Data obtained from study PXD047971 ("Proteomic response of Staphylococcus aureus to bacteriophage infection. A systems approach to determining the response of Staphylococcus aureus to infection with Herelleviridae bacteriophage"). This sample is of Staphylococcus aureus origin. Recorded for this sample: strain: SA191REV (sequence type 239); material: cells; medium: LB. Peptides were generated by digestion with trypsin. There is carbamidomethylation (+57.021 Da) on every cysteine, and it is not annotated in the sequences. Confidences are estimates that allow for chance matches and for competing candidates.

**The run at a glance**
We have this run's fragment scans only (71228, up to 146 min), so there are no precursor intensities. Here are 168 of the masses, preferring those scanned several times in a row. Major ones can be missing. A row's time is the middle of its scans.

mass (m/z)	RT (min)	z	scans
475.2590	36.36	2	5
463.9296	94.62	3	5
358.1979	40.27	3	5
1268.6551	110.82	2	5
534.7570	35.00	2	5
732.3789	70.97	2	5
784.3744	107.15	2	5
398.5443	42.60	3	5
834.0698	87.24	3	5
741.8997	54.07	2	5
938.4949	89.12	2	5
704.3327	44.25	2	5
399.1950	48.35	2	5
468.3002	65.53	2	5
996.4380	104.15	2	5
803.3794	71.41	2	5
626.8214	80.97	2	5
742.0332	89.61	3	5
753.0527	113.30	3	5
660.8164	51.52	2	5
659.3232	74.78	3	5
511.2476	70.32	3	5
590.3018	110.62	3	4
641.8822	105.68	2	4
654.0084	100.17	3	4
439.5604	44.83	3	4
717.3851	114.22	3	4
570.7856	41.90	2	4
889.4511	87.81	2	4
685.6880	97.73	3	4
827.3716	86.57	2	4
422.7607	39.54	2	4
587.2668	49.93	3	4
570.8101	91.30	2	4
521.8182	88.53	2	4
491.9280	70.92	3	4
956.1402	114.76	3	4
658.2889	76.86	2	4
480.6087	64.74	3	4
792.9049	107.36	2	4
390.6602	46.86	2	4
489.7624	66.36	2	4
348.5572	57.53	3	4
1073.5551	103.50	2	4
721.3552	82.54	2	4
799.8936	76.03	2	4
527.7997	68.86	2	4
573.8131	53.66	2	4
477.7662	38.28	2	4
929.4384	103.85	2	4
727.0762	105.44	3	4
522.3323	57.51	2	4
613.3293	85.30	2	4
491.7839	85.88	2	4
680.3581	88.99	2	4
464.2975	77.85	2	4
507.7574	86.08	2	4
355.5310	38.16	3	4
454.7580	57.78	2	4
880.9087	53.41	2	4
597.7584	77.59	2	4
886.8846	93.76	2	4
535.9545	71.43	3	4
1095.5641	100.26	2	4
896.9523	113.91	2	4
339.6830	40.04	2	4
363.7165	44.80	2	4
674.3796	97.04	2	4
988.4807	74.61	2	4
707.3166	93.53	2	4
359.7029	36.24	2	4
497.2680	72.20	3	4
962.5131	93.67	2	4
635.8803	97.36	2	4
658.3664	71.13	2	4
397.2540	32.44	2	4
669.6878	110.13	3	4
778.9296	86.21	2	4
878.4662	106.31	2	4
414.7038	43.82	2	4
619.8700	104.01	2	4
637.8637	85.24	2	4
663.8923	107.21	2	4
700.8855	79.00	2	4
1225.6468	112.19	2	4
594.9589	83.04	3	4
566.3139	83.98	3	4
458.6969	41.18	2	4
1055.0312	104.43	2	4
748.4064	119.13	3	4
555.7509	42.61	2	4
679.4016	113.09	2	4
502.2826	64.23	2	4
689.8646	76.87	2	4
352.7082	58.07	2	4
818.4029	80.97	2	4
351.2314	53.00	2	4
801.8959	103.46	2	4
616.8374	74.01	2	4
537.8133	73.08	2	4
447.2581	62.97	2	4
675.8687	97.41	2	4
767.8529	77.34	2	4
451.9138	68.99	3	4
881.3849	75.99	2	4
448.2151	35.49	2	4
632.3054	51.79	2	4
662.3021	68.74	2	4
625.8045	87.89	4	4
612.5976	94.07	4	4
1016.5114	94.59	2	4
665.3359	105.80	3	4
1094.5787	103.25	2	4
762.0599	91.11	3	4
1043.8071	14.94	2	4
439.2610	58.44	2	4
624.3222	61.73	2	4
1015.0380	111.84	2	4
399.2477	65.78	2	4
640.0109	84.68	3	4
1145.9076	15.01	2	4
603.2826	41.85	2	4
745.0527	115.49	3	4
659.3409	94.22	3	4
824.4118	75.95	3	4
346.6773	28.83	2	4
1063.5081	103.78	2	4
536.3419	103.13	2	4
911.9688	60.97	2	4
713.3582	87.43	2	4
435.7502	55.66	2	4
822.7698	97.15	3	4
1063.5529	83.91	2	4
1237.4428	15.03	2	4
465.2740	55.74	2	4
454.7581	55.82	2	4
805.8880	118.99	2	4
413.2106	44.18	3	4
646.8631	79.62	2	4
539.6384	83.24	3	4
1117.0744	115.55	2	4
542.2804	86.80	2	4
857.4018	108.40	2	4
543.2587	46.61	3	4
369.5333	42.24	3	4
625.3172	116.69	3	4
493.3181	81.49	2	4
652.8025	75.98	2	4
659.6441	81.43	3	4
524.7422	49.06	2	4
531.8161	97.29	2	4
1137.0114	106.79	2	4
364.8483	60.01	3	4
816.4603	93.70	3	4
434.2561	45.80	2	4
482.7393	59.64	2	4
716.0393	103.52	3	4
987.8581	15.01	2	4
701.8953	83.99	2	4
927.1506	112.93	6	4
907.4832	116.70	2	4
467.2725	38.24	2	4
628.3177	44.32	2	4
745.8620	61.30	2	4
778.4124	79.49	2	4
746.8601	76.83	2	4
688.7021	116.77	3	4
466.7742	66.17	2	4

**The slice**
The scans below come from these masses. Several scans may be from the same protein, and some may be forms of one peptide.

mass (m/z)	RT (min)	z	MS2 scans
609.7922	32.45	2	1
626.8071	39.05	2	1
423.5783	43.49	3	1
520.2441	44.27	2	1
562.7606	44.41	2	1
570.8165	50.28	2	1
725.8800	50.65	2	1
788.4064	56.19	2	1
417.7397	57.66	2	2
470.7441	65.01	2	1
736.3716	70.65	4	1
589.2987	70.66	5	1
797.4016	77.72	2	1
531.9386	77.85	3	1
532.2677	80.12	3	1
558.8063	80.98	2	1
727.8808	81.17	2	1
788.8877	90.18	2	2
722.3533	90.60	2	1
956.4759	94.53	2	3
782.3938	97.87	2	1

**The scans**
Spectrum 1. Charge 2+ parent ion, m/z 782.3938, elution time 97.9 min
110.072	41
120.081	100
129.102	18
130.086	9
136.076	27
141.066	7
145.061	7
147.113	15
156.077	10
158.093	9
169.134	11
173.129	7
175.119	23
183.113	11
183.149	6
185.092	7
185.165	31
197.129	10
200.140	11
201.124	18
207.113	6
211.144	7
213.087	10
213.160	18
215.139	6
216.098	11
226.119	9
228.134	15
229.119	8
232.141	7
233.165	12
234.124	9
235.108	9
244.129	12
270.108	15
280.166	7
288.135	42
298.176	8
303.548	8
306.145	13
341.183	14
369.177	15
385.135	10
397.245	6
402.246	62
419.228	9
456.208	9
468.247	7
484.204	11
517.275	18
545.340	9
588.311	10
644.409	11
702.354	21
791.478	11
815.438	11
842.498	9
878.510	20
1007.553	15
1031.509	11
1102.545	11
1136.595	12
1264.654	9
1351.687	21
Putative peptide: no reliable match

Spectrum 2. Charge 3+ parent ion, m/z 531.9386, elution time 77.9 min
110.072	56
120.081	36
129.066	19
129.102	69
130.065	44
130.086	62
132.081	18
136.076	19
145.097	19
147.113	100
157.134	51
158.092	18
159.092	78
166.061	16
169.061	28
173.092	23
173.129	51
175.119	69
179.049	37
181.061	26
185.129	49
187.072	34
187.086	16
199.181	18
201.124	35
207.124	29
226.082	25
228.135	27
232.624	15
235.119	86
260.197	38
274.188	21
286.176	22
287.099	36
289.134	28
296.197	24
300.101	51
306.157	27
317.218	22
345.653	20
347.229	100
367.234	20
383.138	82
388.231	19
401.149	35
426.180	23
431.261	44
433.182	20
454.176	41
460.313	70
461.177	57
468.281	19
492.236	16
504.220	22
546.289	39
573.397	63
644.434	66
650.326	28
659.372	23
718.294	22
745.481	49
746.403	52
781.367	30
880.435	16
Putative peptide: QDPHAWLSLDNGIK (prob. 99%)
Assigned peaks:
147.113  y1
159.092  W immonium
129.102  y1-H2O
130.086  y1-NH3
461.177  b4-NH3
110.072  H immonium
746.403  y7
431.261  y4
546.289  y5
260.197  y2
287.099  internal-DNG
306.157  internal-PHA
226.082  b2-H2O
659.372  y6
718.294  b6-NH3
317.218  y3
492.236  internal-PHAW
Likely co-fragmented peptide: EGMTAIISIK [z=2] - b2 187.072, y3 347.229, y4 460.313, y5 573.397, y6 644.434, y7 745.481

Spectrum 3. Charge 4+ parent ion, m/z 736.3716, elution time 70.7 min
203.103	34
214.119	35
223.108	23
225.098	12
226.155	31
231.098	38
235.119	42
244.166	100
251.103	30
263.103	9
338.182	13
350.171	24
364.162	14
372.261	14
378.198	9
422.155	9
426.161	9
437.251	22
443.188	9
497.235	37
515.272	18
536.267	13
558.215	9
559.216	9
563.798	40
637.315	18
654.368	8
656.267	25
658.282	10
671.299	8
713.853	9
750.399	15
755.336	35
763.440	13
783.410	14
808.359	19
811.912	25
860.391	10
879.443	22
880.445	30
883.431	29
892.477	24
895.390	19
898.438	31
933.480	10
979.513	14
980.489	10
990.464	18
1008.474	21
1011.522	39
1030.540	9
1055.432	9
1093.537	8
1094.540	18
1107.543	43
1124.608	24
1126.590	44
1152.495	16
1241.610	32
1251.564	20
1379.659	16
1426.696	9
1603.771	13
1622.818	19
Putative peptide: NVGGDNVDIHSIVPVGQDPHEYEVKPK (prob. 90%)
Assigned peaks:
244.166  y2
1126.590  y9
563.798  y9^2
1011.522  y8-H2O
497.235  internal-PVGQD
214.119  b2
755.336  internal-PHEYEV
1241.610  y10
226.155  y2-H2O
811.912  y14^2
656.267  internal-PHEYE
892.477  y7
437.251  internal-HSIV
1622.818  y14
515.272  y8^2
372.261  y3
364.162  internal-PHE
338.182  internal-IHS
763.440  y6
426.161  b5-NH3
1426.696  y12
559.216  internal-HEYE
713.853  y12^2
422.155  internal-EYE
443.188  b5
Likely co-fragmented peptide: TEFDVELTSAGSSK [z=2] - b2 231.098, y4 378.198, y6 536.267, y7 637.315, y8 750.399, y9 879.443, y11 1093.537

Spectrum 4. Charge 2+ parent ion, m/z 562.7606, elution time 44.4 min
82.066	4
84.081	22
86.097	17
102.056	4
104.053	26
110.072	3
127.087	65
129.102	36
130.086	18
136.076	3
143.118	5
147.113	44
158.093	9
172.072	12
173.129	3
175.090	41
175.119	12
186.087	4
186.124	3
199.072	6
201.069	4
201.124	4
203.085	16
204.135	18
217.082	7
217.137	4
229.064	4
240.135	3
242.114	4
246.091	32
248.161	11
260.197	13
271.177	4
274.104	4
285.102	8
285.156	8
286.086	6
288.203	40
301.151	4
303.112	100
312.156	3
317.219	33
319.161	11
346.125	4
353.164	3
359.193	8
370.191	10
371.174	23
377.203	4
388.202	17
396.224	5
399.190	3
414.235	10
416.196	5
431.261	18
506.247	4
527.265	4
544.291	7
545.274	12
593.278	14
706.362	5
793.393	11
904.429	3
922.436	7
Putative peptide: AMESLSEETK (prob. 99%)
Assigned peaks:
147.113  y1
175.090  a2
129.102  y1-H2O
104.053  M immonium
84.081  K-NH3 immonium
130.086  y1-NH3
86.097  L/I immonium
203.085  b2
593.278  y5
793.393  y7
248.161  y2
359.193  y3-H2O
922.436  y8
706.362  y6
377.203  y3
346.125  internal-SEE
506.247  y4
102.056  E immonium
904.429  y8-H2O

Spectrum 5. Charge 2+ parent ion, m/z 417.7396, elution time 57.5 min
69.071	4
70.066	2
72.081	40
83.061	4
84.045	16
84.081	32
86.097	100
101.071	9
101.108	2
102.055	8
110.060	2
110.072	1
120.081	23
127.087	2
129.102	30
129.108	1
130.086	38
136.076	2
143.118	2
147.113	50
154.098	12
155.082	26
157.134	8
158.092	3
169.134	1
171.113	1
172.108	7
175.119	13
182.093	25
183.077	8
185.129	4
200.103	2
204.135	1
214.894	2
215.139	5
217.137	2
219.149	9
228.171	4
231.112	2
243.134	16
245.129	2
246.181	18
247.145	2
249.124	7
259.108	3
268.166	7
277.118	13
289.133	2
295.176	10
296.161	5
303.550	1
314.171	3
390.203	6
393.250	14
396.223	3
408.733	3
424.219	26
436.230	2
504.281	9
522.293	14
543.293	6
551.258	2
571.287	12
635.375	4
Putative peptide: QAIEFVK (prob. 99%)
Assigned peaks:
86.097  L/I immonium
147.113  y1
72.081  V immonium
130.086  y1-NH3
84.081  K-NH3 immonium
129.102  y1-H2O
424.219  b4-H2O
182.093  b2-H2O
120.081  F immonium
246.181  y2
243.134  internal-IE
84.045  E-H2O immonium
522.293  y4
393.250  y3
277.118  internal-EF
571.287  b5-H2O
295.176  b3-H2O
504.281  y4-H2O
101.071  a1
219.149  internal-FV-CO
183.077  b2-NH3
102.055  E immonium
157.134  internal-AI-CO
249.124  internal-EF-CO
172.108  a2
390.203  internal-IEF
296.161  b3-NH3
215.139  internal-IE-CO
185.129  internal-AI
635.375  y5
228.171  y2-H2O
408.733  precursor-H2O^2
259.108  internal-EF-H2O
314.171  internal-AIE
247.145  internal-FV
200.103  b2
101.108  K immonium

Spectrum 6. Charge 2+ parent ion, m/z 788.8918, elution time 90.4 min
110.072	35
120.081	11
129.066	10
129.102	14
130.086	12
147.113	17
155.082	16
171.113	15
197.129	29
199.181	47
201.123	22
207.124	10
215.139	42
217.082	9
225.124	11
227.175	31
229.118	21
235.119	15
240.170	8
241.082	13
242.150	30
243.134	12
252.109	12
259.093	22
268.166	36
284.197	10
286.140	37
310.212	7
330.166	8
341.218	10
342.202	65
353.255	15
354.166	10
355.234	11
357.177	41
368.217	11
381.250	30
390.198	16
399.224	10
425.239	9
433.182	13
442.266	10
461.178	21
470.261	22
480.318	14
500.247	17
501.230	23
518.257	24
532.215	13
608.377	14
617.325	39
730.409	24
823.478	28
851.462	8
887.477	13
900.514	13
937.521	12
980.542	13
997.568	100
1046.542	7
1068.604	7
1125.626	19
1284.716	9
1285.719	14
Putative peptide: [Gln->pyro-Glu]-QDPHAWLSLDNGIK (prob. 60%); or something unlisted (prob. 40%)
Assigned peaks:
110.072  H immonium
461.178  b4
147.113  y1
129.102  y1-H2O
532.215  b5
433.182  a4
130.086  y1-NH3

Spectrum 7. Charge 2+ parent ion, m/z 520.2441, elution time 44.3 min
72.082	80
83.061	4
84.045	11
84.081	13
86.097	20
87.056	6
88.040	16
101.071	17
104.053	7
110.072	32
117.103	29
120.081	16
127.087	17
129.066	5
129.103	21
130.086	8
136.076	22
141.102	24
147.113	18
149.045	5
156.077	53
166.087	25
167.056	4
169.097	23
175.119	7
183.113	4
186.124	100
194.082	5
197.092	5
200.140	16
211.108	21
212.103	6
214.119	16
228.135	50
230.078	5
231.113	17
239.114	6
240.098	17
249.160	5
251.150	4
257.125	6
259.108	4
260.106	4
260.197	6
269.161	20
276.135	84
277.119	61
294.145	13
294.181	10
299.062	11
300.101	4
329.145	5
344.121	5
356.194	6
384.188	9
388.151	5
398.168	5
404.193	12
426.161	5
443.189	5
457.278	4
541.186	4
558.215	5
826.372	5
Putative peptide: NVGGDNVDIH (prob. 80%); or something unlisted (prob. 20%)
Assigned peaks:
186.124  a2
72.082  V immonium
156.077  y1
110.072  H immonium
86.097  L/I immonium
269.161  y2
214.119  b2
88.040  D immonium
384.188  y3
87.056  a1
443.189  b5
826.372  y8
426.161  b5-NH3
344.121  internal-GGDN
329.145  internal-DNV
230.078  internal-GGD
197.092  b2-NH3
251.150  y2-H2O

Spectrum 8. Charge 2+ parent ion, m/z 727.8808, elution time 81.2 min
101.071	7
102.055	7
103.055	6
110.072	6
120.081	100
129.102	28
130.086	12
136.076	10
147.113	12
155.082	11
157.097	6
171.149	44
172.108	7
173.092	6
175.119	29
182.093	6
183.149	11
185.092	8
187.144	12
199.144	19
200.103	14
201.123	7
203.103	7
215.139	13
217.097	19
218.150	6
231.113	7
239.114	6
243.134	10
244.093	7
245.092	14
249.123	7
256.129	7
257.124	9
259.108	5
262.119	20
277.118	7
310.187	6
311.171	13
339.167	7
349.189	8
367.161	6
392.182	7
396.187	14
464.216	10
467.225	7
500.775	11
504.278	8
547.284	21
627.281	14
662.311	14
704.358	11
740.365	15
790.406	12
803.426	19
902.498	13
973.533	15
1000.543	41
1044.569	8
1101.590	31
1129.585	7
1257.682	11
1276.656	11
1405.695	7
Putative peptide: VVTTNSILYDMAK (prob. 99%)
Assigned peaks:
171.149  a2
129.102  y1-H2O
199.144  b2
740.365  y6
973.533  b9-H2O
627.281  y5
147.113  y1
130.086  y1-NH3
136.076  Y immonium
464.216  y4
349.189  y3
201.123  y2-NH3
392.182  internal-LYD
218.150  y2

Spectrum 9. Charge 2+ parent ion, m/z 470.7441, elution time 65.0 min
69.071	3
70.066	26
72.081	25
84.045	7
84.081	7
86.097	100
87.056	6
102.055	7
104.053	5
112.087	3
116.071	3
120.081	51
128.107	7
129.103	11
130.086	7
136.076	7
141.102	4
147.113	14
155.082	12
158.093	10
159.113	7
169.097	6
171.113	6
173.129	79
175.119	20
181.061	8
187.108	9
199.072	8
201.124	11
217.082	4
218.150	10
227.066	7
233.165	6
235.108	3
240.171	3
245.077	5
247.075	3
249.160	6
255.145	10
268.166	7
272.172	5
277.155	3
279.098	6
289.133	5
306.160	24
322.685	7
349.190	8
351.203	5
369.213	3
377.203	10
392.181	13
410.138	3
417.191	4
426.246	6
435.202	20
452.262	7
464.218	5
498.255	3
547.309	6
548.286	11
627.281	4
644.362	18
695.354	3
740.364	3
Compared with scan 8, this peptide measures about 514.27 Da lighter. Recurring here: that scan's y1, y2, y3, y4, y5 and y6.
Putative peptide: SILYDMAK (prob. 90%)
Assigned peaks:
86.097  L/I immonium
173.129  a2
147.113  y1
392.181  internal-LYD
129.103  y1-H2O
201.124  b2
218.150  y2
349.190  y3
136.076  Y immonium
130.086  y1-NH3
84.081  K-NH3 immonium
104.053  M immonium
464.218  y4
627.281  y5
410.138  internal-YDM
740.364  y6

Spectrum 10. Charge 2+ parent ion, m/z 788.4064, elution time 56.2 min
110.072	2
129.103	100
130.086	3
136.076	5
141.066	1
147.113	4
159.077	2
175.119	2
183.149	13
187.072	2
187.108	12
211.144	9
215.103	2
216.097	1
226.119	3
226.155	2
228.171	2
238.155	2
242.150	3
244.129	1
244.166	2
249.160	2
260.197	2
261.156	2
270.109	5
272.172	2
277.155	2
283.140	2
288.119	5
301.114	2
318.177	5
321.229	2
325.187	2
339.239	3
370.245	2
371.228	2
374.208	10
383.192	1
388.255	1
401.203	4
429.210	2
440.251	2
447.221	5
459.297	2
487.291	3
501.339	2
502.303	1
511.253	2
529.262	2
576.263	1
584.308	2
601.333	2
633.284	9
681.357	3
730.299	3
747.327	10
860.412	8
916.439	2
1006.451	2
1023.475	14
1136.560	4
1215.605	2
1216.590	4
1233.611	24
Putative peptide: DVKPIYLNGEEGNK (prob. 99%)
Assigned peaks:
129.103  y1-H2O
1233.611  y11
1023.475  y9
187.108  a2
747.327  y7
374.208  internal-PIY
633.284  y6
860.412  y8
447.221  y4
318.177  y3
136.076  Y immonium
147.113  y1
1216.590  y11-NH3
1136.560  y10
487.291  internal-PIYL
130.086  y1-NH3
730.299  y7-NH3
681.357  y12^2
339.239  internal-KPI
261.156  y2
429.210  y4-H2O
325.187  b3-H2O
1006.451  y9-NH3
301.114  internal-NGE
1215.605  y11-H2O
215.103  b2
440.251  b4
601.333  internal-PIYLN
576.263  y5
502.303  internal-KPIY
244.129  y2-NH3

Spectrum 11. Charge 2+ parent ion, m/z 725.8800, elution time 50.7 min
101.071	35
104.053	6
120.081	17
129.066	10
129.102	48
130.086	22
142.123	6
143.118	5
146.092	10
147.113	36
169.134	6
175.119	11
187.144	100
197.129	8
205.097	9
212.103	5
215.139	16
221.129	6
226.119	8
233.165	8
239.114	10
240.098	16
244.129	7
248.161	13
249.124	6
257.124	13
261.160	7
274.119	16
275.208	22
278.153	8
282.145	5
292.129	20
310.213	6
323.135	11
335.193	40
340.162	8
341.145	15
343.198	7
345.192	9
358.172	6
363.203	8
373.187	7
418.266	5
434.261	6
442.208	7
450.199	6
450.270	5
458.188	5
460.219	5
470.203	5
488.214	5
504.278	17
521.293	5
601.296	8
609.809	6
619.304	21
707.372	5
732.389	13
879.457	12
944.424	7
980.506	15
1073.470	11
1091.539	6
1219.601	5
Putative peptide: TIQQTFIDNDKK (prob. 99%)
Assigned peaks:
187.144  a2
129.102  y1-H2O
147.113  y1
101.071  Q immonium
275.208  y2
130.086  y1-NH3
619.304  y5
120.081  F immonium
504.278  y4
215.139  b2
980.506  y8
732.389  y6
257.124  internal-QQ
879.457  y7
233.165  internal-FI-CO
197.129  b2-H2O
340.162  internal-QQT-H2O
601.296  y5-H2O
261.160  internal-FI
244.129  internal-DK
343.198  b3
609.809  y10-H2O^2
249.124  internal-TF
1091.539  y9-NH3
358.172  internal-QQT
221.129  internal-TF-CO
1219.601  y10-NH3
458.188  internal-IDND

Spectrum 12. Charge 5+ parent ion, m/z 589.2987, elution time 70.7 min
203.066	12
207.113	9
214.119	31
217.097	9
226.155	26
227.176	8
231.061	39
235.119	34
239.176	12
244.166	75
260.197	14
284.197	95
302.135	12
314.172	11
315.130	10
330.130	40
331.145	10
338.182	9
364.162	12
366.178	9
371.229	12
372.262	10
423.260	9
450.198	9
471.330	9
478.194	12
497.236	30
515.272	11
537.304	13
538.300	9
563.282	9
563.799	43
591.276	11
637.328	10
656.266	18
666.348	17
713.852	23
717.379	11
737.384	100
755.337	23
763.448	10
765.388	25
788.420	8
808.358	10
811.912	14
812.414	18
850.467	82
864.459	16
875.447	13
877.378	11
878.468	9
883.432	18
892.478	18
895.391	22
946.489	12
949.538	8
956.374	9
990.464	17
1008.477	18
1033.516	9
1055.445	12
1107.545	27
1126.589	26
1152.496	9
Same neutral mass as scan 3, in a different charge state and at about the same time. Recurring here: that scan's y2, y3, y7, y8^2, y9, y9^2, y12^2 and y14^2.
Putative peptide: NVGGDNVDIHSIVPVGQDPHEYEVKPK (prob. 90%)
Assigned peaks:
244.166  y2
563.799  y9^2
214.119  b2
497.236  internal-PVGQD
1126.589  y9
226.155  y2-H2O
755.337  internal-PHEYEV
713.852  y12^2
812.414  y14^2 13C
656.266  internal-PHEYE
892.478  y7
811.912  y14^2
875.447  y7-NH3
364.162  internal-PHE
515.272  y8^2
372.262  y3
471.330  y4
338.182  internal-IHS
366.178  internal-DIH
Likely co-fragmented peptide: DDVIAENYLK [z=2] - b2 231.061, y2 260.197, b3 330.130, y3 423.260, y4 537.304, y5 666.348, y6 737.384, y7 850.467, y8 949.538

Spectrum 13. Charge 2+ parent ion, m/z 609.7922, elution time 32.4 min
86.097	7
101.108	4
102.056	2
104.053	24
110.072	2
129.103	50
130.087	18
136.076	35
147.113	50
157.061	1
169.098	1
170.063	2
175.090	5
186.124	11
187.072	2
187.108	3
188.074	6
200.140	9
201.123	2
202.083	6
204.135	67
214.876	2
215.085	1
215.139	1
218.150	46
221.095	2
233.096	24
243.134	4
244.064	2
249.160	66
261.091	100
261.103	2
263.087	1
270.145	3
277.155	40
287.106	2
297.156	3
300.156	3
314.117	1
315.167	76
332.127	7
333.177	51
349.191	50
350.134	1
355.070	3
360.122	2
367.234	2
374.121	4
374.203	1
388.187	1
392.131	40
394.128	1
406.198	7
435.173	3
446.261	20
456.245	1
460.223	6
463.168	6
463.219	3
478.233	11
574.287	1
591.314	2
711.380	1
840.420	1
Putative peptide: SNIETVHGSM[Oxidation]K (prob. 90%)
Assigned peaks:
315.167  b3
129.103  y1-H2O
147.113  y1
104.053  M immonium
130.087  y1-NH3
86.097  L/I immonium
202.083  b2
101.108  K immonium
297.156  b3-H2O
463.219  b9^2
102.056  E immonium
110.072  H immonium
840.420  y8-CH4SO
374.203  y4-CH4SO
711.380  y7-CH4SO

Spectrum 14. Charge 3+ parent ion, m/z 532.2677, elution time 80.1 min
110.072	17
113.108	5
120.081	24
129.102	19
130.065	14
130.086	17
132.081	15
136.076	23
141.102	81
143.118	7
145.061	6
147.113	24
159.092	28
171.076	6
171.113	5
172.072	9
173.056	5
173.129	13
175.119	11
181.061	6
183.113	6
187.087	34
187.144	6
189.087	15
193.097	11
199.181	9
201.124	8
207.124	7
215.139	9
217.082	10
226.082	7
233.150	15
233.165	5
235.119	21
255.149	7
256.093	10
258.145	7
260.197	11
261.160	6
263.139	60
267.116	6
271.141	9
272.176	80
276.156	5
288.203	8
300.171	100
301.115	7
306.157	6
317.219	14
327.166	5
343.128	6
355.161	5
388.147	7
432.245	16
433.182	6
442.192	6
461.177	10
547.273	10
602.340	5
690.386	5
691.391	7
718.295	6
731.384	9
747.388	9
Compared with scan 2, the neutral mass is about 0.99 Da heavier. The peaks in common include scan 2's y1, y2 and y3. Moved by the same mass: that scan's y4 to 432.245, y5 to 547.273, y7 to 747.388.
Putative peptide: QDPHAWLSLDN[Deamidated]GIK (prob. 90%)
Assigned peaks:
159.092  W immonium
147.113  y1
129.102  y1-H2O
110.072  H immonium
130.086  y1-NH3
432.245  y4
317.219  y3
260.197  y2
547.273  y5
461.177  b4-NH3
747.388  y7
226.082  b2-H2O
718.295  b6-NH3

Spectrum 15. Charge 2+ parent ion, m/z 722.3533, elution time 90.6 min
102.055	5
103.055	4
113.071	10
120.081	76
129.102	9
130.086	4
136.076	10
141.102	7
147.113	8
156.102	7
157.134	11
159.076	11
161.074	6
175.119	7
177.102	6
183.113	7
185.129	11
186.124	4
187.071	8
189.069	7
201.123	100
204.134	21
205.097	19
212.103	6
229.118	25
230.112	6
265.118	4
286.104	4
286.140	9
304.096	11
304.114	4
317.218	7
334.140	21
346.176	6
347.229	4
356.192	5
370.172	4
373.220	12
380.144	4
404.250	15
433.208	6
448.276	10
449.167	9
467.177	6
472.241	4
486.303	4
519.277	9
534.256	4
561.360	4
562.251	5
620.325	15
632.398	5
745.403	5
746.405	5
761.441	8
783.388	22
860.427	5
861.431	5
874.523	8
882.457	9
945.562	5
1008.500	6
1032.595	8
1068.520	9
Putative peptide: DIFGEVYTDSIGK (prob. 99%)
Assigned peaks:
201.123  a2
120.081  F immonium
229.118  b2
783.388  y7
204.134  y2
334.140  internal-FGE
205.097  internal-FG
620.325  y6
404.250  y4
159.076  internal-GE-CO
136.076  Y immonium
882.457  y8
129.102  y1-H2O
519.277  y5
1068.520  y10
286.140  internal-GEV
187.071  internal-GE
147.113  y1
317.218  y3
433.208  b4
467.177  internal-YTDS
177.102  internal-FG-CO
102.055  E immonium
562.251  b5
186.124  y2-H2O
304.114  internal-TDS
286.104  internal-TDS-H2O
380.144  internal-YTD
130.086  y1-NH3
534.256  a5
265.118  internal-YT
Likely co-fragmented peptide: GMDMFDCVLPTR [z=2] - y1 175.119, b2 189.069, b3 304.096, y3 373.220, y4 486.303, y6 745.403, y7 860.427

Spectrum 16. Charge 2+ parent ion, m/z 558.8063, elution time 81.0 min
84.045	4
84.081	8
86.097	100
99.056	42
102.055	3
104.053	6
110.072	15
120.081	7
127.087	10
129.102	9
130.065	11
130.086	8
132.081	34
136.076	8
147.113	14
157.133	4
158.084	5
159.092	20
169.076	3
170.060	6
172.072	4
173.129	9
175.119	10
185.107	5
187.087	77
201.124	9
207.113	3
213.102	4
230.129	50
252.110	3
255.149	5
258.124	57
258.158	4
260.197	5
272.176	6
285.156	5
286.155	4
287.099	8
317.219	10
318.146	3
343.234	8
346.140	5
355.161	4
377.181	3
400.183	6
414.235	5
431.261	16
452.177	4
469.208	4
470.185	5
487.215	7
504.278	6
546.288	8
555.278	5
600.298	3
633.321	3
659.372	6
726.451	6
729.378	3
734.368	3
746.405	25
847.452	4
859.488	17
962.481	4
Against scan 2, this peptide measures about 477.20 Da lighter. Recurring here: scan 2's y1, y2, y3, y4, y5, y6 and y7.
Putative peptide: AWLSLDNGIK (prob. 99%)
Assigned peaks:
86.097  L/I immonium
258.124  b2
230.129  a2
746.405  y7
159.092  W immonium
859.488  y8
431.261  y4
147.113  y1
317.219  y3
173.129  internal-LS-CO
201.124  internal-LS
129.102  y1-H2O
84.081  K-NH3 immonium
546.288  y5
287.099  internal-DNG
130.086  y1-NH3
659.372  y6
400.183  internal-LDNG
260.197  y2
285.156  internal-NGI
414.235  y4-NH3
172.072  internal-NG
729.378  y7-NH3

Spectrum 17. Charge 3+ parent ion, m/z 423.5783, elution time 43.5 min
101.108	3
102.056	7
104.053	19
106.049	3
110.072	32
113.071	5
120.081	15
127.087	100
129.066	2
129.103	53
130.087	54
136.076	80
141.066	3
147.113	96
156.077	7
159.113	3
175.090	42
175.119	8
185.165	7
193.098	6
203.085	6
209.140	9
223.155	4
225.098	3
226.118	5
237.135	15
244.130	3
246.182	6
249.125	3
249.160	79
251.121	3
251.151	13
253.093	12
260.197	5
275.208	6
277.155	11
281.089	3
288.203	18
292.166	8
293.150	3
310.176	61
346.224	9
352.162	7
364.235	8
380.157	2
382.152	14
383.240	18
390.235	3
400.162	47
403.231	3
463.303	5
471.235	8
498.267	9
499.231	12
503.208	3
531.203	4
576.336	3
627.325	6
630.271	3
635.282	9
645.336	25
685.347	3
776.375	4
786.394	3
Putative peptide: HLLVETSVDKK (prob. 99%)
Assigned peaks:
147.113  y1
130.087  y1-NH3
129.103  y1-H2O
110.072  H immonium
251.151  b2
346.224  b3-H2O
364.235  b3
102.056  E immonium
275.208  y2
463.303  b4
223.155  a2
101.108  K immonium
576.336  y5
390.235  y3

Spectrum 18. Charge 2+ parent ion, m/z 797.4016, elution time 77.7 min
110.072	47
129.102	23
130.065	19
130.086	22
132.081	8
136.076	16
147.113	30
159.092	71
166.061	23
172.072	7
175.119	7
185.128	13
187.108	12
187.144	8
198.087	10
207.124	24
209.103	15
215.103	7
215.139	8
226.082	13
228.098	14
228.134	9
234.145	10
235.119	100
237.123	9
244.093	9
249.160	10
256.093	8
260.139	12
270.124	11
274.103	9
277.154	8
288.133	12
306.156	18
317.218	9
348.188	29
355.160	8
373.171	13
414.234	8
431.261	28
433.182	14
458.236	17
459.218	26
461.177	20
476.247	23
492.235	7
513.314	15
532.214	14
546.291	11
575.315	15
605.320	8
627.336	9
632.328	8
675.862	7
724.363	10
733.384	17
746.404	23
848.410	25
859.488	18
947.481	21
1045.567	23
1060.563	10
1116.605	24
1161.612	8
The same neutral mass as scan 2, at another charge and at about the same time. The peaks in common include that scan's y1, y3, y4, y5 and y7.
Putative peptide: QDPHAWLSLDNGIK (prob. 99%)
Assigned peaks:
235.119  internal-PH
159.092  W immonium
110.072  H immonium
147.113  y1
431.261  y4
459.218  b8-H2O^2
848.410  b7
1116.605  y10
207.124  internal-PH-CO
1045.567  y9
746.404  y7
129.102  y1-H2O
130.086  y1-NH3
461.177  b4-NH3
306.156  internal-PHA
859.488  y8
209.103  internal-HA
532.214  b5-NH3
226.082  b2-H2O
546.291  y5
317.218  y3
627.336  y11^2
244.093  b2
605.320  internal-PHAWL
414.234  y4-NH3
492.235  internal-PHAW
172.072  internal-NG
675.862  y12^2

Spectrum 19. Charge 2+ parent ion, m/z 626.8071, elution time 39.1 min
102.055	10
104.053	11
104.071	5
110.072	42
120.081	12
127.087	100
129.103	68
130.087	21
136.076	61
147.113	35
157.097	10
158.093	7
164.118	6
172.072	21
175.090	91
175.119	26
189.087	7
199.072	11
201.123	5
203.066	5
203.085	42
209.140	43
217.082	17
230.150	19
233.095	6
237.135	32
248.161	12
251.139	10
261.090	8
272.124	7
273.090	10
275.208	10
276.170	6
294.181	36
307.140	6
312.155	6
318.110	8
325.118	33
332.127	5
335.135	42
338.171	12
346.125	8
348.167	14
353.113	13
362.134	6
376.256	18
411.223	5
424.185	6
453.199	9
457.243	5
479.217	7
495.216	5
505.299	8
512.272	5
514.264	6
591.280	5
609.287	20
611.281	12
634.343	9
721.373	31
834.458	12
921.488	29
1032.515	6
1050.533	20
Relative to scan 4, this peptide measures about 128.09 Da heavier. Shared peaks include scan 4's b2 and y1. Moved by the same mass: that scan's y2 to 376.256 (y3 here), y3 to 505.299 (y4 here), y4 to 634.343 (y5 here), y5 to 721.373 (y6 here), y6 to 834.458 (y7 here).
Putative peptide: AMESLSEETKK (prob. 99%)
Assigned peaks:
175.090  a2
129.103  y1-H2O
203.085  b2
147.113  y1
721.373  y6
921.488  y8
130.087  y1-NH3
1050.533  y9
376.256  y3
834.458  y7
104.053  M immonium
102.055  E immonium
275.208  y2
634.343  y5
346.125  internal-SEE
505.299  y4
1032.515  y9-H2O
332.127  b3

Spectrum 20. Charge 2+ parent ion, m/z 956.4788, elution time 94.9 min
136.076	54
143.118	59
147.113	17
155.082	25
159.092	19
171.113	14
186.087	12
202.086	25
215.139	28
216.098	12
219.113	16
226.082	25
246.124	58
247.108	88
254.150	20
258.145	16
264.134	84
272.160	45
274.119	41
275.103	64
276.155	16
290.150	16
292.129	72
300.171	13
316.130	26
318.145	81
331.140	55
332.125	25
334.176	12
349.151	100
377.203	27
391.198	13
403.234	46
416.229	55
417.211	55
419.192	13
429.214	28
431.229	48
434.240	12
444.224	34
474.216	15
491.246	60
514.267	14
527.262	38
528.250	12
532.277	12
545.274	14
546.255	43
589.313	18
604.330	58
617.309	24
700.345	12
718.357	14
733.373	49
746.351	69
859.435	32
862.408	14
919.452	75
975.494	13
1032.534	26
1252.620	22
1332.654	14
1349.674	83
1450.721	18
Putative peptide: QYGITPGYIWEINTEK (prob. 99%)
Assigned peaks:
349.151  b3
264.134  a2
1349.674  y11
318.145  internal-PGY
919.452  y7
292.129  b2
746.351  internal-PGYIWE
275.103  b2-NH3
491.246  y4
143.118  internal-GI-CO
604.330  y5
331.140  b3-H2O
136.076  Y immonium
733.373  y6
431.229  internal-PGYI
272.160  internal-GIT
546.255  b5-NH3
274.119  b2-H2O
444.224  b4-H2O
215.139  internal-IT
429.214  internal-IWE
377.203  y3
1032.534  y8
316.130  internal-WE
332.125  b3-NH3
155.082  internal-PG
617.309  internal-PGYIW
1252.620  y10
254.150  internal-GIT-H2O
159.092  W immonium
1450.721  y12
147.113  y1
258.145  y2-H2O
276.155  y2
474.216  y4-NH3
1332.654  y11-NH3
545.274  b5-H2O
171.113  internal-GI
862.408  b8-H2O
300.171  internal-IW
419.192  internal-TPGY
975.494  b9-H2O
334.176  internal-YGI
216.098  internal-NT

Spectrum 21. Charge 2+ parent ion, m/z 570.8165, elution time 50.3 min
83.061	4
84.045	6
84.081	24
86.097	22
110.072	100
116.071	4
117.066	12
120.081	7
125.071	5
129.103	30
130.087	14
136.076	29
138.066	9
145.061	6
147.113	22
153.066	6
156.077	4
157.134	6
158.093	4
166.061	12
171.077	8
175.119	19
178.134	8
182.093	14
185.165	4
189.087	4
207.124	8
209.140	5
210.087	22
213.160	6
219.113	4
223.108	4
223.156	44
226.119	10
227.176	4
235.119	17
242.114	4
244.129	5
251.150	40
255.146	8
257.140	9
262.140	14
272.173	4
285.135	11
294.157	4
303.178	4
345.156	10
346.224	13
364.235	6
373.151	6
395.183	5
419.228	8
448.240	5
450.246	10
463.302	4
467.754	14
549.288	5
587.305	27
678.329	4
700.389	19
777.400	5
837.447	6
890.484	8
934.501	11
Compared with scan 17, the neutral mass is about 128.09 Da lighter. Shared peaks include scan 17's b2, b3, b4 and y1. Moved by the same mass: that scan's y3 to 262.140 (y2 here), y5 to 448.240 (y4 here).
Putative peptide: HLLVETSVDK (prob. 99%)
Assigned peaks:
110.072  H immonium
223.156  a2
251.150  b2
129.103  y1-H2O
84.081  K-NH3 immonium
86.097  L/I immonium
147.113  y1
130.087  y1-NH3
262.140  y2
346.224  b3-H2O
890.484  y8
171.077  internal-TS-H2O
213.160  internal-LV
84.045  E-H2O immonium
364.235  b3
777.400  y7
448.240  y4
244.129  y2-H2O
549.288  y5
189.087  internal-TS
227.176  internal-LL
185.165  internal-LV-CO
678.329  y6
463.302  b4

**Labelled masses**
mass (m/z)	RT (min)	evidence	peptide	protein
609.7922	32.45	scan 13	SNIETVHGSM[Oxidation]K	mntC
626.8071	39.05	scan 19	AMESLSEETKK	mntC
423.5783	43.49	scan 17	HLLVETSVDKK	mntC
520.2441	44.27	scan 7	NVGGDNVDIH (uncertain)	mntC, if the peptide is right
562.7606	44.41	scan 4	AMESLSEETK	mntC
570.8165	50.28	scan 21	HLLVETSVDK	mntC
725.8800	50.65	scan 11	TIQQTFIDNDKK	mntC
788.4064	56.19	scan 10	DVKPIYLNGEEGNK	mntC
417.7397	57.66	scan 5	QAIEFVK	mntC
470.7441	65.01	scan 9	SILYDMAK	mntC
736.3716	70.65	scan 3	NVGGDNVDIHSIVPVGQDPHEYEVKPK	mntC
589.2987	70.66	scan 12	NVGGDNVDIHSIVPVGQDPHEYEVKPK	mntC
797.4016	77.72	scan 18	QDPHAWLSLDNGIK	mntC
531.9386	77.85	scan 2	QDPHAWLSLDNGIK	mntC
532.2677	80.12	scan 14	QDPHAWLSLDN[Deamidated]GIK	mntC
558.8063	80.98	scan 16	AWLSLDNGIK	mntC
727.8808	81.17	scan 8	VVTTNSILYDMAK	mntC
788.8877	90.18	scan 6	[Gln->pyro-Glu]-QDPHAWLSLDNGIK (uncertain)	mntC, if the peptide is right
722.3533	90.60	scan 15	DIFGEVYTDSIGK	mntC
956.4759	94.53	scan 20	QYGITPGYIWEINTEK	mntC
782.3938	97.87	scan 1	not assigned	-

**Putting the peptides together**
- Scans 2, 3, 4, 5, 8, 9, 10, 11, 12, 13, 14, 15, 16, 17, 18, 19, 20 and 21: 15 peptides of MntC (mntC, Q8VQS9). These scans cover residues 35-74, 121-134, 137-150, 154-165, 218-233, 242-248, 254-288 and 302-312 of its 312 residues. Scans 6 and 7 may belong here too.